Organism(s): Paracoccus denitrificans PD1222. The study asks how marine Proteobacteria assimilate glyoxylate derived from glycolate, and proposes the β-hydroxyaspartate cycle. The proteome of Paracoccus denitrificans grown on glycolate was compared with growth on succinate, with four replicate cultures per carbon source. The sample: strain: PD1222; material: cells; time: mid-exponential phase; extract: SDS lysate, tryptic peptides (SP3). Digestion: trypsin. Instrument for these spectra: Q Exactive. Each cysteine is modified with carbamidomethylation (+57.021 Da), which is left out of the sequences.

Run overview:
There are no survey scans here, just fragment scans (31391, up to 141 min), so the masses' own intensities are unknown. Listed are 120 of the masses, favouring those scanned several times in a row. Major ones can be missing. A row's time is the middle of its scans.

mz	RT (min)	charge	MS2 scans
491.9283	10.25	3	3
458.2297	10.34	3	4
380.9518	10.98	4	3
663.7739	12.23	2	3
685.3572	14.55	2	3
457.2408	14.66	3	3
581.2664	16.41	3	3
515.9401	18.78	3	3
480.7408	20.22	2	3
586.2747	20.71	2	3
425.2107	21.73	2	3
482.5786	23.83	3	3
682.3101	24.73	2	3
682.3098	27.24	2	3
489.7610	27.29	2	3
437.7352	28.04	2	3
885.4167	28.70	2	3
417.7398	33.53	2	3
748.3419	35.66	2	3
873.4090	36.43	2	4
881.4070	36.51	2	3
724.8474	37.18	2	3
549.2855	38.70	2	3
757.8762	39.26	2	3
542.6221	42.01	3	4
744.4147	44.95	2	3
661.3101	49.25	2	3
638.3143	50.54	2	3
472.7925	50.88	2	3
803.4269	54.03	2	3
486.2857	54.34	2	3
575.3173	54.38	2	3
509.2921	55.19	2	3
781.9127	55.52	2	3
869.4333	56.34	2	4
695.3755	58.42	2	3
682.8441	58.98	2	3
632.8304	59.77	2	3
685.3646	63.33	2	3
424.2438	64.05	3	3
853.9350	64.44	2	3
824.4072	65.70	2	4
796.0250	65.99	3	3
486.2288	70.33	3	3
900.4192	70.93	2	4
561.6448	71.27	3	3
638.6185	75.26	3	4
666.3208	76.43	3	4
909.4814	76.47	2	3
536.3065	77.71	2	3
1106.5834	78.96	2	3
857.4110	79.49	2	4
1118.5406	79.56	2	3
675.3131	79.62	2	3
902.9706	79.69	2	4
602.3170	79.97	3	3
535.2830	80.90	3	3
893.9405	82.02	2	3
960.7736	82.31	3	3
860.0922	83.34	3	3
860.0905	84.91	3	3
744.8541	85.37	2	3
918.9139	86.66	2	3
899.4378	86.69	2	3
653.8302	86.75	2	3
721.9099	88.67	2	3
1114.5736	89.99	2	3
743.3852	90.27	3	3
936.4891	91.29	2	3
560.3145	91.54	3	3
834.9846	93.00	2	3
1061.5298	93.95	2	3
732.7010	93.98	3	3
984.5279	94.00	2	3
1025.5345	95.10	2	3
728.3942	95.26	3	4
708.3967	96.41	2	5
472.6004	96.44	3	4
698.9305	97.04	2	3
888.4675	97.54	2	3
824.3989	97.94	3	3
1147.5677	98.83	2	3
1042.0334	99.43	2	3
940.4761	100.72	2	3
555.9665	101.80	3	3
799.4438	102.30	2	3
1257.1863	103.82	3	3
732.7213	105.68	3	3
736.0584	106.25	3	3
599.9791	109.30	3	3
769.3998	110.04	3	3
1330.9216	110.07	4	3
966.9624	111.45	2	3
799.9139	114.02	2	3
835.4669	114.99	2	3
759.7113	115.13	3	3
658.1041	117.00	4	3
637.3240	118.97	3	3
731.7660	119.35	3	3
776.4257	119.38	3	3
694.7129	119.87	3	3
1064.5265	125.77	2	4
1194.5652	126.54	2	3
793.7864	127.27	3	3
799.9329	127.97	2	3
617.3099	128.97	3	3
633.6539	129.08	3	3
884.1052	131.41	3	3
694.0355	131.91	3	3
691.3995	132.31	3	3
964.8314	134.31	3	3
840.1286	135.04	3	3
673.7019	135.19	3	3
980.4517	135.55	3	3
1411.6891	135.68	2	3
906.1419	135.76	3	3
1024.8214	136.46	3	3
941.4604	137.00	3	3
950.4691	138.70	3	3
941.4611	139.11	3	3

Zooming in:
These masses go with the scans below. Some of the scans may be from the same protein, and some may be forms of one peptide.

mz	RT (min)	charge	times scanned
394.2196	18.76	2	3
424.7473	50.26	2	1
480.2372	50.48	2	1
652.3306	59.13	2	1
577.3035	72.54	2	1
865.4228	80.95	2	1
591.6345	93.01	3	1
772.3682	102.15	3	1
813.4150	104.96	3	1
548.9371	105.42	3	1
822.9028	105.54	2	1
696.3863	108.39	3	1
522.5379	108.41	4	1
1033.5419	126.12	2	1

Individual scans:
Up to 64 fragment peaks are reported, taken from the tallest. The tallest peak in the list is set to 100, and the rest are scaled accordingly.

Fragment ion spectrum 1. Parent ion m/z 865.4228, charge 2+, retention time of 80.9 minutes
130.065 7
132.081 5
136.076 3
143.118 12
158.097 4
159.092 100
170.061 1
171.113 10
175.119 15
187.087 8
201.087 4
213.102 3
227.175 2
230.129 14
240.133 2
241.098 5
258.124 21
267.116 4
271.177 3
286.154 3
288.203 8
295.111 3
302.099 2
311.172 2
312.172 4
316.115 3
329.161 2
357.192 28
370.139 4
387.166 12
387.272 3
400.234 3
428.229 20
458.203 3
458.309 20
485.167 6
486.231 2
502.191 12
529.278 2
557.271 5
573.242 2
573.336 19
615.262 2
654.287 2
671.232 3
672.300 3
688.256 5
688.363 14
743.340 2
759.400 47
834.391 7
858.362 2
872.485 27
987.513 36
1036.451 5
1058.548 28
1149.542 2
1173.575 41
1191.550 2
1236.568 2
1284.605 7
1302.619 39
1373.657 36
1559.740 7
Suggested sequence: AVWAEDADIADDAVIR (confidence 99%)
From: 2-hydroxychromene-2-carboxylate isomerase (Pden_3822, A1B8P4)
Assigned peaks:
m/z 143.12: a2
m/z 159.09: W immonium
m/z 171.11: b2
m/z 175.12: y1
m/z 201.09: int AE
m/z 230.13: int WA-CO
m/z 258.12: int WA
m/z 271.18: y2-NH3
m/z 286.15: int VW
m/z 288.20: y2
m/z 302.10: int DAD
m/z 316.12: int AED
m/z 357.19: b3
m/z 387.17: int WAE
m/z 387.27: y3
m/z 400.23: a4
m/z 428.23: b4
m/z 458.31: y4
m/z 502.19: int WAED
m/z 529.28: a5
m/z 557.27: b5
m/z 573.34: y5
m/z 654.29: b6-H2O
m/z 672.30: b6
m/z 688.36: y6
m/z 743.34: b7
m/z 759.40: y7
m/z 858.36: b8
m/z 872.49: y8
m/z 987.51: y9
m/z 1058.55: y10
m/z 1173.58: y11
m/z 1284.61: y12-H2O
m/z 1302.62: y12
m/z 1373.66: y13
m/z 1559.74: y14

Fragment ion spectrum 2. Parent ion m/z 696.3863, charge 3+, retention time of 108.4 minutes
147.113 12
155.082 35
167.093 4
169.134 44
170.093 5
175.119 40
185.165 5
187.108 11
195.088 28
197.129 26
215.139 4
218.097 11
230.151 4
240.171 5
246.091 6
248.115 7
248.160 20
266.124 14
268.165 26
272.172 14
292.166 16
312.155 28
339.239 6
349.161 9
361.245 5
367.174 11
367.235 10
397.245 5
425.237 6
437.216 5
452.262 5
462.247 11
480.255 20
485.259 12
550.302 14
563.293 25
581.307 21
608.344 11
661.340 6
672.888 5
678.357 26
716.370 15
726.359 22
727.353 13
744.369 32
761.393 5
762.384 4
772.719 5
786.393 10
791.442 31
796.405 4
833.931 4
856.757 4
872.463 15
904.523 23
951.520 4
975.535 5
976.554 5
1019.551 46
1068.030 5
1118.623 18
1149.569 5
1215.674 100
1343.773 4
Suggested sequence: HGATITYKPVDLLQLFDR (confidence 90%)
From: 2-hydroxychromene-2-carboxylate isomerase (Pden_3822, A1B8P4)
Assigned peaks:
m/z 167.09: a2
m/z 169.13: int PV-CO
m/z 175.12: y1
m/z 195.09: b2
m/z 197.13: int PV
m/z 215.14: int TI
m/z 248.12: b3-H2O
m/z 266.12: b3
m/z 292.17: int YK
m/z 312.16: int PVD
m/z 349.16: b4-H2O
m/z 367.17: b4
m/z 425.24: int PVDL
m/z 437.22: y3
m/z 452.26: a5
m/z 462.25: b5-H2O
m/z 480.26: b5
m/z 485.26: b9++
m/z 550.30: y4
m/z 563.29: b6-H2O
m/z 581.31: b6
m/z 608.34: y10++
m/z 661.34: y5-NH3
m/z 678.36: y5
m/z 716.37: a7
m/z 726.36: b7-H2O
m/z 744.37: b7
m/z 791.44: y6
m/z 872.46: b8
m/z 904.52: y7
m/z 951.52: b9-H2O
m/z 975.54: y17++
m/z 1019.55: y8
m/z 1118.62: y9
m/z 1215.67: y10
m/z 1343.77: y11

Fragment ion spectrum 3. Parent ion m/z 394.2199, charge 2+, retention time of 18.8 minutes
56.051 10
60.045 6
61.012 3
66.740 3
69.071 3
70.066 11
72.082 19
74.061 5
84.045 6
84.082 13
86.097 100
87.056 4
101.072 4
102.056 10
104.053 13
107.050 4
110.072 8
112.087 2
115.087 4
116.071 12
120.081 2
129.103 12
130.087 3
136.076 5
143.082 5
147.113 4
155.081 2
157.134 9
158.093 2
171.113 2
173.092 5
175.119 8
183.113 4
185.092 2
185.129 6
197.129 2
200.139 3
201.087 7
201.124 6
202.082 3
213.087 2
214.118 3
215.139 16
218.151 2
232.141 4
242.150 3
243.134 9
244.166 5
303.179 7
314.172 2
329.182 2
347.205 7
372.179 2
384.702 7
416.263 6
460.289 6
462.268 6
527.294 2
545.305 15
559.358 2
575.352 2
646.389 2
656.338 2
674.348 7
Suggested sequence: LEEIAGR (confidence 99%)
From: 2-hydroxychromene-2-carboxylate isomerase (Pden_3822, A1B8P4)
Assigned peaks:
m/z 84.05: E-H2O immonium
m/z 86.10: L/I immonium
m/z 102.06: E immonium
m/z 112.09: R-NH3 immonium
m/z 158.09: y1-NH3
m/z 175.12: y1
m/z 215.14: a2
m/z 232.14: y2
m/z 242.15: int IAG
m/z 243.13: b2
m/z 303.18: y3
m/z 314.17: int EIA
m/z 372.18: b3
m/z 416.26: y4
m/z 527.29: y5-H2O
m/z 545.31: y5
m/z 656.34: y6-H2O
m/z 674.35: y6

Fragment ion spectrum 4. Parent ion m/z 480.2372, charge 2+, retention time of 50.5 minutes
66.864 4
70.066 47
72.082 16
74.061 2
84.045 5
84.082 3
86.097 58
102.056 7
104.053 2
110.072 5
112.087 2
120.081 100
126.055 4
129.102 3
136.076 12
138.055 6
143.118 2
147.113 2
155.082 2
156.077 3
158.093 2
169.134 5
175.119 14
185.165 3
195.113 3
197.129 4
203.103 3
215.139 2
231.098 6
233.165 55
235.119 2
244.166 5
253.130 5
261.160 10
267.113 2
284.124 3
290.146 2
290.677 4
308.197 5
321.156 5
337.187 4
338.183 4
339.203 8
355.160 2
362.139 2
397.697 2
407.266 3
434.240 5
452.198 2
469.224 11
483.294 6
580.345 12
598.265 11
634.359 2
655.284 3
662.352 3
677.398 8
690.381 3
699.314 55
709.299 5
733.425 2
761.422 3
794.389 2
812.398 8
Suggested sequence: FLTEMYR (confidence 99%)
From: Transcriptional regulator, TetR family (Pden_1121, A1B135)
Assigned peaks:
m/z 74.06: T immonium
m/z 84.05: E-H2O immonium
m/z 86.10: L/I immonium
m/z 102.06: E immonium
m/z 104.05: M immonium
m/z 112.09: R-NH3 immonium
m/z 120.08: F immonium
m/z 136.08: Y immonium
m/z 158.09: y1-NH3
m/z 175.12: y1
m/z 197.13: int LT-H2O
m/z 203.10: int TE-CO
m/z 215.14: int LT
m/z 231.10: int TE
m/z 233.17: a2
m/z 261.16: b2
m/z 321.16: y2-NH3
m/z 338.18: y2
m/z 362.14: int TEM
m/z 397.70: y6-H2O++
m/z 452.20: y3-NH3
m/z 469.22: y3
m/z 598.27: y4
m/z 699.31: y5
m/z 794.39: y6-H2O
m/z 812.40: y6

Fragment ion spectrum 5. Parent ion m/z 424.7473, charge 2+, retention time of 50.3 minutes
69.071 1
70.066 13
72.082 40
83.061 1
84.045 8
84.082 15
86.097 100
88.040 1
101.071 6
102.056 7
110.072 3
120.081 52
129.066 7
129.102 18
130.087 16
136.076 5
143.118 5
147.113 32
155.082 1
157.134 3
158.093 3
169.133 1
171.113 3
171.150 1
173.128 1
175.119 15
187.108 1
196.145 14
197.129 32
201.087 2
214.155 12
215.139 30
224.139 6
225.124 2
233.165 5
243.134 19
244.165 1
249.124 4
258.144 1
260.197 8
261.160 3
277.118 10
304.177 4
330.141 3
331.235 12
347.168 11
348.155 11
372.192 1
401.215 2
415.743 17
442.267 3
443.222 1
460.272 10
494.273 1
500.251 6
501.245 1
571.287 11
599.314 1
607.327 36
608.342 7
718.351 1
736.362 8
Suggested sequence: QIFEALK (confidence 99%)
From: Transcriptional regulator, TetR family (Pden_1121, A1B135)
Assigned peaks:
m/z 84.05: E-H2O immonium
m/z 84.08: K-NH3 immonium
m/z 86.10: L/I immonium
m/z 101.07: a1
m/z 102.06: E immonium
m/z 120.08: F immonium
m/z 129.10: y1-H2O
m/z 130.09: y1-NH3
m/z 147.11: y1
m/z 201.09: int EA
m/z 214.16: a2
m/z 224.14: b2-H2O
m/z 225.12: b2-NH3
m/z 233.17: int IF-CO
m/z 249.12: int FE-CO
m/z 260.20: y2
m/z 261.16: int IF
m/z 277.12: int FE
m/z 304.18: y5++
m/z 331.24: y3
m/z 348.16: int FEA
m/z 372.19: b3-NH3
m/z 415.74: prec-H2O++
m/z 442.27: y4-H2O
m/z 500.25: b4-H2O
m/z 571.29: b5-H2O

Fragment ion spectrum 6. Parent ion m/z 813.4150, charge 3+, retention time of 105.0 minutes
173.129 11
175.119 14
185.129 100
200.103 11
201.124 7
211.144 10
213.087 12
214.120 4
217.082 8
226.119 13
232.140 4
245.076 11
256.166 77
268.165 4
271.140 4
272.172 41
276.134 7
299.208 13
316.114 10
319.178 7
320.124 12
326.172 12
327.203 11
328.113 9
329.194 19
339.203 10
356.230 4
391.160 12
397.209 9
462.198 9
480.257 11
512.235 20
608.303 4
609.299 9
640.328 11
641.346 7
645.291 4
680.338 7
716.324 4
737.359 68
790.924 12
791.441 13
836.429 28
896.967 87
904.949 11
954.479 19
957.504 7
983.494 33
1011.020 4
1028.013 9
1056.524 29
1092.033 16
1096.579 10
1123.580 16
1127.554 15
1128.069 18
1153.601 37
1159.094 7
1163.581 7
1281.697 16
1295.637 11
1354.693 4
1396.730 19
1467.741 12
Suggested sequence: LAAAGFDPDLADKGLFVGAETFGR (confidence 99%)
From: 2-hydroxychromene-2-carboxylate isomerase (Pden_3822, A1B8P4)
Assigned peaks:
m/z 175.12: y1
m/z 185.13: b2
m/z 200.10: int AAG
m/z 213.09: int DP
m/z 214.12: int AAA
m/z 232.14: y2
m/z 256.17: b3
m/z 271.14: int AAAG
m/z 276.13: int AGF
m/z 299.21: a4
m/z 320.12: int GFD
m/z 326.17: int PDL
m/z 327.20: b4
m/z 328.11: int DPD
m/z 391.16: int AGFD
m/z 397.21: int PDLA
m/z 480.26: y4
m/z 512.24: int PDLAD
m/z 609.30: y5
m/z 640.33: int PDLADK
m/z 641.35: y12++
m/z 680.34: y6
m/z 737.36: y7
m/z 790.92: y15++
m/z 836.43: y8
m/z 896.97: y17++
m/z 954.48: y18++
m/z 983.49: y9
m/z 1028.01: y19++
m/z 1056.52: y20++
m/z 1092.03: y21++
m/z 1096.58: y10
m/z 1127.55: y22++
m/z 1153.60: y11
m/z 1281.70: y12
m/z 1396.73: y13

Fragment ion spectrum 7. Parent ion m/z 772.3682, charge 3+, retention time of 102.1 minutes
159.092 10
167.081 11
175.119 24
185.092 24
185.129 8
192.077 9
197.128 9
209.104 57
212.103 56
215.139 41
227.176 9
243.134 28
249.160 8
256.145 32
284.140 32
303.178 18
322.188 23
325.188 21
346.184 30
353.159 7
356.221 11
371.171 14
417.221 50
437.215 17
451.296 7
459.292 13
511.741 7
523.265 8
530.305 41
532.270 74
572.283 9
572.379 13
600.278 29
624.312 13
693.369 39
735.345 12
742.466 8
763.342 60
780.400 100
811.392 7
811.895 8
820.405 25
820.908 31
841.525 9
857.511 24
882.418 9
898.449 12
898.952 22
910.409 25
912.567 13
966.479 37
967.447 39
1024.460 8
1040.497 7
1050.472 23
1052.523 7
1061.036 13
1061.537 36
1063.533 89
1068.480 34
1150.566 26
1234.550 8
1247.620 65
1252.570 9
Suggested sequence: AHIDYYFGTPSPWSYLAGNR (confidence 99%)
From: 2-hydroxychromene-2-carboxylate isomerase (Pden_3822, A1B8P4)
Assigned peaks:
m/z 159.09: W immonium
m/z 167.08: int PS-H2O
m/z 175.12: y1
m/z 185.09: int PS
m/z 185.13: int LA
m/z 209.10: b2
m/z 256.15: int PW-CO
m/z 284.14: int PW
m/z 322.19: b3
m/z 346.18: y3
m/z 353.16: int SPW-H2O
m/z 371.17: int SPW
m/z 417.22: y4
m/z 437.22: b4
m/z 523.27: y9-H2O++
m/z 530.31: y5
m/z 532.27: y9++
m/z 572.28: a5
m/z 600.28: b5
m/z 624.31: y11++
m/z 693.37: y6
m/z 735.35: a6
m/z 763.34: b6
m/z 780.40: y7
m/z 882.42: a7
m/z 910.41: b7
m/z 966.48: y8
m/z 1050.47: b9-H2O
m/z 1063.53: y9
m/z 1068.48: b9
m/z 1150.57: y10
m/z 1234.55: b11-H2O
m/z 1247.62: y11
m/z 1252.57: b11

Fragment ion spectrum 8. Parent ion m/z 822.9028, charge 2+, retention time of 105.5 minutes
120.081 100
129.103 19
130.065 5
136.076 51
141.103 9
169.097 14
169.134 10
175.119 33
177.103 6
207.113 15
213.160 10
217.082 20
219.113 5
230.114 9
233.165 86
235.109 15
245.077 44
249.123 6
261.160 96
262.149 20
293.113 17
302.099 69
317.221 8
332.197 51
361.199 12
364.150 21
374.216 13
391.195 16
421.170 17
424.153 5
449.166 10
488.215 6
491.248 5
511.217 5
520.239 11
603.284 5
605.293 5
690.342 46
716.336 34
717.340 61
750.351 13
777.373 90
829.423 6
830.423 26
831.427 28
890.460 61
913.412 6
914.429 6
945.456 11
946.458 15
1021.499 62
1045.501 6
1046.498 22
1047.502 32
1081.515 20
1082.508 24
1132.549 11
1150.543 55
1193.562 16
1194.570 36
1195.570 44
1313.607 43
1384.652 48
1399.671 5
Suggested sequence: LFAYEMLSGLEESR (confidence 99%)
From: Transcriptional regulator, TetR family (Pden_1121, A1B135)
Assigned peaks:
m/z 120.08: F immonium
m/z 136.08: Y immonium
m/z 175.12: y1
m/z 207.11: int AY-CO
m/z 217.08: int ES
m/z 219.11: int FA
m/z 233.17: a2
m/z 235.11: int AY
m/z 261.16: b2
m/z 262.15: y2
m/z 293.11: int YE
m/z 332.20: b3
m/z 364.15: int AYE
m/z 391.20: y3
m/z 424.15: int YEM
m/z 511.22: int FAYE
m/z 520.24: y4
m/z 690.34: y6
m/z 777.37: y7
m/z 890.46: y8
m/z 1021.50: y9
m/z 1150.54: y10
m/z 1313.61: y11
m/z 1384.65: y12

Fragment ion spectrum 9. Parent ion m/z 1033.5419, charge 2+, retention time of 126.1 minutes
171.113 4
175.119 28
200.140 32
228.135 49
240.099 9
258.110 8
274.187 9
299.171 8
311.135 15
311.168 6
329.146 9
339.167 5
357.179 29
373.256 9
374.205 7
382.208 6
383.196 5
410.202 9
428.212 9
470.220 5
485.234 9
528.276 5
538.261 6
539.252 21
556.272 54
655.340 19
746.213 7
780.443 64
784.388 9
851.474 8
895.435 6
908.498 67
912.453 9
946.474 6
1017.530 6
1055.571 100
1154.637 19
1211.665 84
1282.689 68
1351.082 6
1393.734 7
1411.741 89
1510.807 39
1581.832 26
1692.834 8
Suggested sequence: NLEQAVEAGVFGAPFYVVR (confidence 99%)
From: 2-hydroxychromene-2-carboxylate isomerase (Pden_3822, A1B8P4)
Assigned peaks:
m/z 171.11: int AV
m/z 175.12: y1
m/z 200.14: a2
m/z 228.14: b2
m/z 240.10: int EQ-H2O
m/z 258.11: int EQ
m/z 274.19: y2
m/z 299.17: int QAV
m/z 311.14: int EQA-H2O
m/z 329.15: int EQA
m/z 339.17: b3-H2O
m/z 357.18: b3
m/z 373.26: y3
m/z 428.21: int EQAV
m/z 485.23: b4
m/z 528.28: a5
m/z 538.26: b5-H2O
m/z 539.25: b5-NH3
m/z 556.27: b5
m/z 655.34: b6
m/z 780.44: y6
m/z 784.39: b7
m/z 851.47: y7
m/z 908.50: y8
m/z 912.45: b9
m/z 1055.57: y9
m/z 1154.64: y10
m/z 1211.67: y11
m/z 1282.69: y12
m/z 1393.73: y13-H2O
m/z 1411.74: y13
m/z 1510.81: y14
m/z 1581.83: y15

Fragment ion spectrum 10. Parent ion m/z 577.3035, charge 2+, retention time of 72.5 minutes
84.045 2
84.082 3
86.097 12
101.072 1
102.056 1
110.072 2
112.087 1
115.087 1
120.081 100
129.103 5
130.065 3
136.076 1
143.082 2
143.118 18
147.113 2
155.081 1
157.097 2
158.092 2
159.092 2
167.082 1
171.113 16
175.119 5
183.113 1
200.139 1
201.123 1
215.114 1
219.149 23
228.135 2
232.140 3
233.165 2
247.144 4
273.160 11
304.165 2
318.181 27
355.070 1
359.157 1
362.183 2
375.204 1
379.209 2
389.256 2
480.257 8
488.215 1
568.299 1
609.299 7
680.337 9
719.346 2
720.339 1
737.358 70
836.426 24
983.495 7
Compared with scan 6, the neutral mass is about 1284.63 Da lighter. Shared peaks include scan 6's y1, y2, y4, y5, y6, y7, y8 and y9.
Suggested sequence: GLFVGAETFGR (confidence 99%)
From: 2-hydroxychromene-2-carboxylate isomerase (Pden_3822, A1B8P4)
Assigned peaks:
m/z 84.05: E-H2O immonium
m/z 86.10: L/I immonium
m/z 102.06: E immonium
m/z 112.09: R-NH3 immonium
m/z 120.08: F immonium
m/z 129.10: int VG-CO
m/z 143.12: a2
m/z 157.10: int VG
m/z 158.09: y1-NH3
m/z 171.11: b2
m/z 175.12: y1
m/z 215.11: y2-NH3
m/z 219.15: int FV-CO
m/z 228.14: int VGA
m/z 232.14: y2
m/z 247.14: int FV
m/z 304.17: int FVG
m/z 318.18: b3
m/z 359.16: int GAET
m/z 362.18: y3-NH3
m/z 375.20: int FVGA
m/z 379.21: y3
m/z 480.26: y4
m/z 568.30: prec-H2O++
m/z 609.30: y5
m/z 680.34: y6
m/z 719.35: y7-H2O
m/z 737.36: y7
m/z 836.43: y8
m/z 983.50: y9

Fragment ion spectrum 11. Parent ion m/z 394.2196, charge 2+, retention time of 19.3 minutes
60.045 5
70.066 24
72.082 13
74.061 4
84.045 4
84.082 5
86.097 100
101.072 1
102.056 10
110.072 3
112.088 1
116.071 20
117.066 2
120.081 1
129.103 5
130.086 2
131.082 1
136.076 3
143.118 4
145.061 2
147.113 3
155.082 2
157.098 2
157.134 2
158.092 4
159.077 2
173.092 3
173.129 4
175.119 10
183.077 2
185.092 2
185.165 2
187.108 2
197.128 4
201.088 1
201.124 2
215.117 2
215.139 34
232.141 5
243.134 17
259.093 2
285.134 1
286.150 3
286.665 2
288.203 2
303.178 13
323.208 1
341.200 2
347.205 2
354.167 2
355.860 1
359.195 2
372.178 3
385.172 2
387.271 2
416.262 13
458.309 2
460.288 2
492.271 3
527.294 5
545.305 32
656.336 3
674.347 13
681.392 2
Same precursor as scan 3. Recurring here: that scan's b2, b3, y1, y2, y3, y4, y5 and y6.
Suggested sequence: LEEIAGR (confidence 99%)
From: 2-hydroxychromene-2-carboxylate isomerase (Pden_3822, A1B8P4)
Assigned peaks:
m/z 84.05: E-H2O immonium
m/z 86.10: L/I immonium
m/z 102.06: E immonium
m/z 112.09: R-NH3 immonium
m/z 158.09: y1-NH3
m/z 175.12: y1
m/z 215.12: y2-NH3
m/z 215.14: a2
m/z 232.14: y2
m/z 243.13: b2
m/z 259.09: int EE
m/z 286.15: y3-NH3
m/z 303.18: y3
m/z 354.17: b3-H2O
m/z 372.18: b3
m/z 416.26: y4
m/z 527.29: y5-H2O
m/z 545.31: y5
m/z 656.34: y6-H2O
m/z 674.35: y6

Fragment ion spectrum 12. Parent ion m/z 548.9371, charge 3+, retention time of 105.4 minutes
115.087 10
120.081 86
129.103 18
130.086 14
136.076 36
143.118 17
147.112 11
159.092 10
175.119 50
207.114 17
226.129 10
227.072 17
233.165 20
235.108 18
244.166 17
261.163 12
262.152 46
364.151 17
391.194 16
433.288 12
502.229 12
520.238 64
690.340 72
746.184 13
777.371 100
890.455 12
Same neutral mass as scan 8, in a different charge state and at about the same time. Recurring here: that scan's b2, y1, y2, y3, y4, y6, y7 and y8.
Suggested sequence: LFAYEMLSGLEESR (confidence 99%)
From: Transcriptional regulator, TetR family (Pden_1121, A1B135)
Assigned peaks:
m/z 120.08: F immonium
m/z 136.08: Y immonium
m/z 175.12: y1
m/z 207.11: int AY-CO
m/z 233.17: a2
m/z 235.11: int AY
m/z 261.16: b2
m/z 262.15: y2
m/z 364.15: int AYE
m/z 391.19: y3
m/z 502.23: y4-H2O
m/z 520.24: y4
m/z 690.34: y6
m/z 777.37: y7
m/z 890.46: y8

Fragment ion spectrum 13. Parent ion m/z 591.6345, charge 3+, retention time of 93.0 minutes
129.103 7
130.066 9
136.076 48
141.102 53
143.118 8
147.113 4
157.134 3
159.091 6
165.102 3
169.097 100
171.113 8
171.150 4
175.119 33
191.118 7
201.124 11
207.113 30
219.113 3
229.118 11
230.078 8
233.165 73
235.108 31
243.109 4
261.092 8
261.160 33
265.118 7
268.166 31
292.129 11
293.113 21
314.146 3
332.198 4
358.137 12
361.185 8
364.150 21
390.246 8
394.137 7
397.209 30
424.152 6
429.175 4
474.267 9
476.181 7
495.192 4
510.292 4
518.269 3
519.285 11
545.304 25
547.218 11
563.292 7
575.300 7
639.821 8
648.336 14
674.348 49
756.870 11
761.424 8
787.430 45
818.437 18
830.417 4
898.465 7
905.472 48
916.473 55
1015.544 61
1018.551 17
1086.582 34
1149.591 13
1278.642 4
Compared with scan 8, this peptide measures about 128.09 Da heavier. Recurring here: scan 8's b2 and b3. Moved by the same mass: that scan's y2 to 390.25 (y3 here), y3 to 519.29 (y4 here), y4 to 648.34 (y5 here), y6 to 818.44 (y7 here), y7 to 905.47 (y8 here).
Suggested sequence: LFAYEMLSGLEESRK (confidence 99%)
From: Transcriptional regulator, TetR family (Pden_1121, A1B135)
Assigned peaks:
m/z 129.10: y1-H2O
m/z 136.08: Y immonium
m/z 147.11: y1
m/z 233.17: a2
m/z 261.16: b2
m/z 332.20: b3
m/z 364.15: int AYE
m/z 390.25: y3
m/z 424.15: int YEM
m/z 495.19: int AYEM
m/z 519.29: y4
m/z 575.30: y10++
m/z 639.82: y11++
m/z 648.34: y5
m/z 756.87: y13++
m/z 761.42: y6
m/z 818.44: y7
m/z 830.42: y14++
m/z 905.47: y8
m/z 1018.55: y9
m/z 1149.59: y10
m/z 1278.64: y11

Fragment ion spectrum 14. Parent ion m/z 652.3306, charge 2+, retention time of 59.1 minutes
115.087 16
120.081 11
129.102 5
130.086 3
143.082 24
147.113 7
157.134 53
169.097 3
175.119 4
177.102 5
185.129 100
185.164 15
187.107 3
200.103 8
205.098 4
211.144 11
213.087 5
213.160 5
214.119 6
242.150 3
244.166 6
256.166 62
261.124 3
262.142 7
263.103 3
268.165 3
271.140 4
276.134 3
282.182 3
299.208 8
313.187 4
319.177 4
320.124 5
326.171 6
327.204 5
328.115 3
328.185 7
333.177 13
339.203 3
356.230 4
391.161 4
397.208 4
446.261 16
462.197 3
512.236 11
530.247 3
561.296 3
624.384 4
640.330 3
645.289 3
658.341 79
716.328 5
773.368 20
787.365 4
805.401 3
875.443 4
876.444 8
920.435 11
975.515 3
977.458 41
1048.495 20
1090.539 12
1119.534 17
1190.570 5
Relative to scan 6, the neutral mass is about 1134.58 Da lighter. The peaks in common include scan 6's b2, b3 and b4.
Suggested sequence: LAAAGFDPDLADK (confidence 99%)
From: 2-hydroxychromene-2-carboxylate isomerase (Pden_3822, A1B8P4)
Assigned peaks:
m/z 115.09: int AA-CO
m/z 120.08: F immonium
m/z 129.10: y1-H2O
m/z 130.09: y1-NH3
m/z 143.08: int AA
m/z 147.11: y1
m/z 157.13: a2
m/z 177.10: int GF-CO
m/z 185.13: b2
m/z 200.10: int AAG
m/z 205.10: int GF
m/z 213.09: int DP
m/z 214.12: int AAA
m/z 256.17: b3
m/z 262.14: y2
m/z 263.10: int FD
m/z 271.14: int AAAG
m/z 276.13: int AGF
m/z 299.21: a4
m/z 320.12: int GFD
m/z 326.17: int PDL
m/z 327.20: b4
m/z 328.12: int DPD
m/z 333.18: y3
m/z 391.16: int AGFD
m/z 397.21: int PDLA
m/z 446.26: y4
m/z 512.24: int PDLAD
m/z 640.33: y6-H2O
m/z 658.34: y6
m/z 773.37: y7
m/z 920.44: y8
m/z 977.46: y9
m/z 1048.50: y10
m/z 1119.53: y11
m/z 1190.57: y12

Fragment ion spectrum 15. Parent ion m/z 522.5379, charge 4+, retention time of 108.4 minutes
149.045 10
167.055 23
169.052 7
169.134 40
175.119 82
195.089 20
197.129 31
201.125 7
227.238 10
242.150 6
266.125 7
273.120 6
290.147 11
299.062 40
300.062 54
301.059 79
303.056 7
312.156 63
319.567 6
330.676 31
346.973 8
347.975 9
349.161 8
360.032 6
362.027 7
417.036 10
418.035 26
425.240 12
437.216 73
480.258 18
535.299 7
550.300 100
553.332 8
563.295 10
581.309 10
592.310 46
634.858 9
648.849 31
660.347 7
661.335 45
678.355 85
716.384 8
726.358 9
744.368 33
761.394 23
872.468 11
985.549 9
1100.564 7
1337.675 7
Same neutral mass as scan 2, at another charge and at about the same time. Recurring here: scan 2's b5, b6, b7, b8, y1, y3, y4 and y5.
Suggested sequence: HGATITYKPVDLLQLFDR (confidence 99%)
From: 2-hydroxychromene-2-carboxylate isomerase (Pden_3822, A1B8P4)
Assigned peaks:
m/z 169.13: int PV-CO
m/z 175.12: y1
m/z 195.09: b2
m/z 197.13: int PV
m/z 242.15: int LQ
m/z 266.13: b3
m/z 273.12: y2-NH3
m/z 290.15: y2
m/z 312.16: int PVD
m/z 330.68: y5-H2O++
m/z 349.16: b4-H2O
m/z 425.24: int PVDL
m/z 437.22: y3
m/z 480.26: b5
m/z 550.30: y4
m/z 563.30: b6-H2O
m/z 581.31: b6
m/z 592.31: b11++
m/z 648.85: b12++
m/z 660.35: y5-H2O
m/z 661.34: y5-NH3
m/z 678.36: y5
m/z 726.36: b7-H2O
m/z 744.37: b7
m/z 872.47: b8

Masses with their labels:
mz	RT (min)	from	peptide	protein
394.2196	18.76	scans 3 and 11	LEEIAGR	2-hydroxychromene-2-carboxylate isomerase (A1B8P4)
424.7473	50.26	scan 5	QIFEALK	Transcriptional regulator, TetR family (A1B135)
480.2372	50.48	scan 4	FLTEMYR	Transcriptional regulator, TetR family (A1B135)
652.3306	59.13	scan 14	LAAAGFDPDLADK	2-hydroxychromene-2-carboxylate isomerase (A1B8P4)
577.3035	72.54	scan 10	GLFVGAETFGR	2-hydroxychromene-2-carboxylate isomerase (A1B8P4)
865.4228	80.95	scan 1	AVWAEDADIADDAVIR	2-hydroxychromene-2-carboxylate isomerase (A1B8P4)
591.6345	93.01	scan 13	LFAYEMLSGLEESRK	Transcriptional regulator, TetR family (A1B135)
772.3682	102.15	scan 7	AHIDYYFGTPSPWSYLAGNR	2-hydroxychromene-2-carboxylate isomerase (A1B8P4)
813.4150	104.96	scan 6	LAAAGFDPDLADKGLFVGAETFGR	2-hydroxychromene-2-carboxylate isomerase (A1B8P4)
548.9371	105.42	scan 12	LFAYEMLSGLEESR	Transcriptional regulator, TetR family (A1B135)
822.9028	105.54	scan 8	LFAYEMLSGLEESR	Transcriptional regulator, TetR family (A1B135)
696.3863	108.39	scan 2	HGATITYKPVDLLQLFDR	2-hydroxychromene-2-carboxylate isomerase (A1B8P4)
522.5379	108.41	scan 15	HGATITYKPVDLLQLFDR	2-hydroxychromene-2-carboxylate isomerase (A1B8P4)
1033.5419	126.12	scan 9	NLEQAVEAGVFGAPFYVVR	2-hydroxychromene-2-carboxylate isomerase (A1B8P4)

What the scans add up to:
- Scans 1, 2, 3, 6, 7, 9, 10, 11, 14 and 15: 8 peptides of 2-hydroxychromene-2-carboxylate isomerase (Pden_3822, A1B8P4). These scans cover residues 2-46, 117-132 and 135-177 of its 199 residues.
- Scans 4, 5, 8, 12 and 13: 4 peptides of Transcriptional regulator, TetR family (Pden_1121, A1B135). These scans cover residues 125-146 and 209-215 of its 221 residues.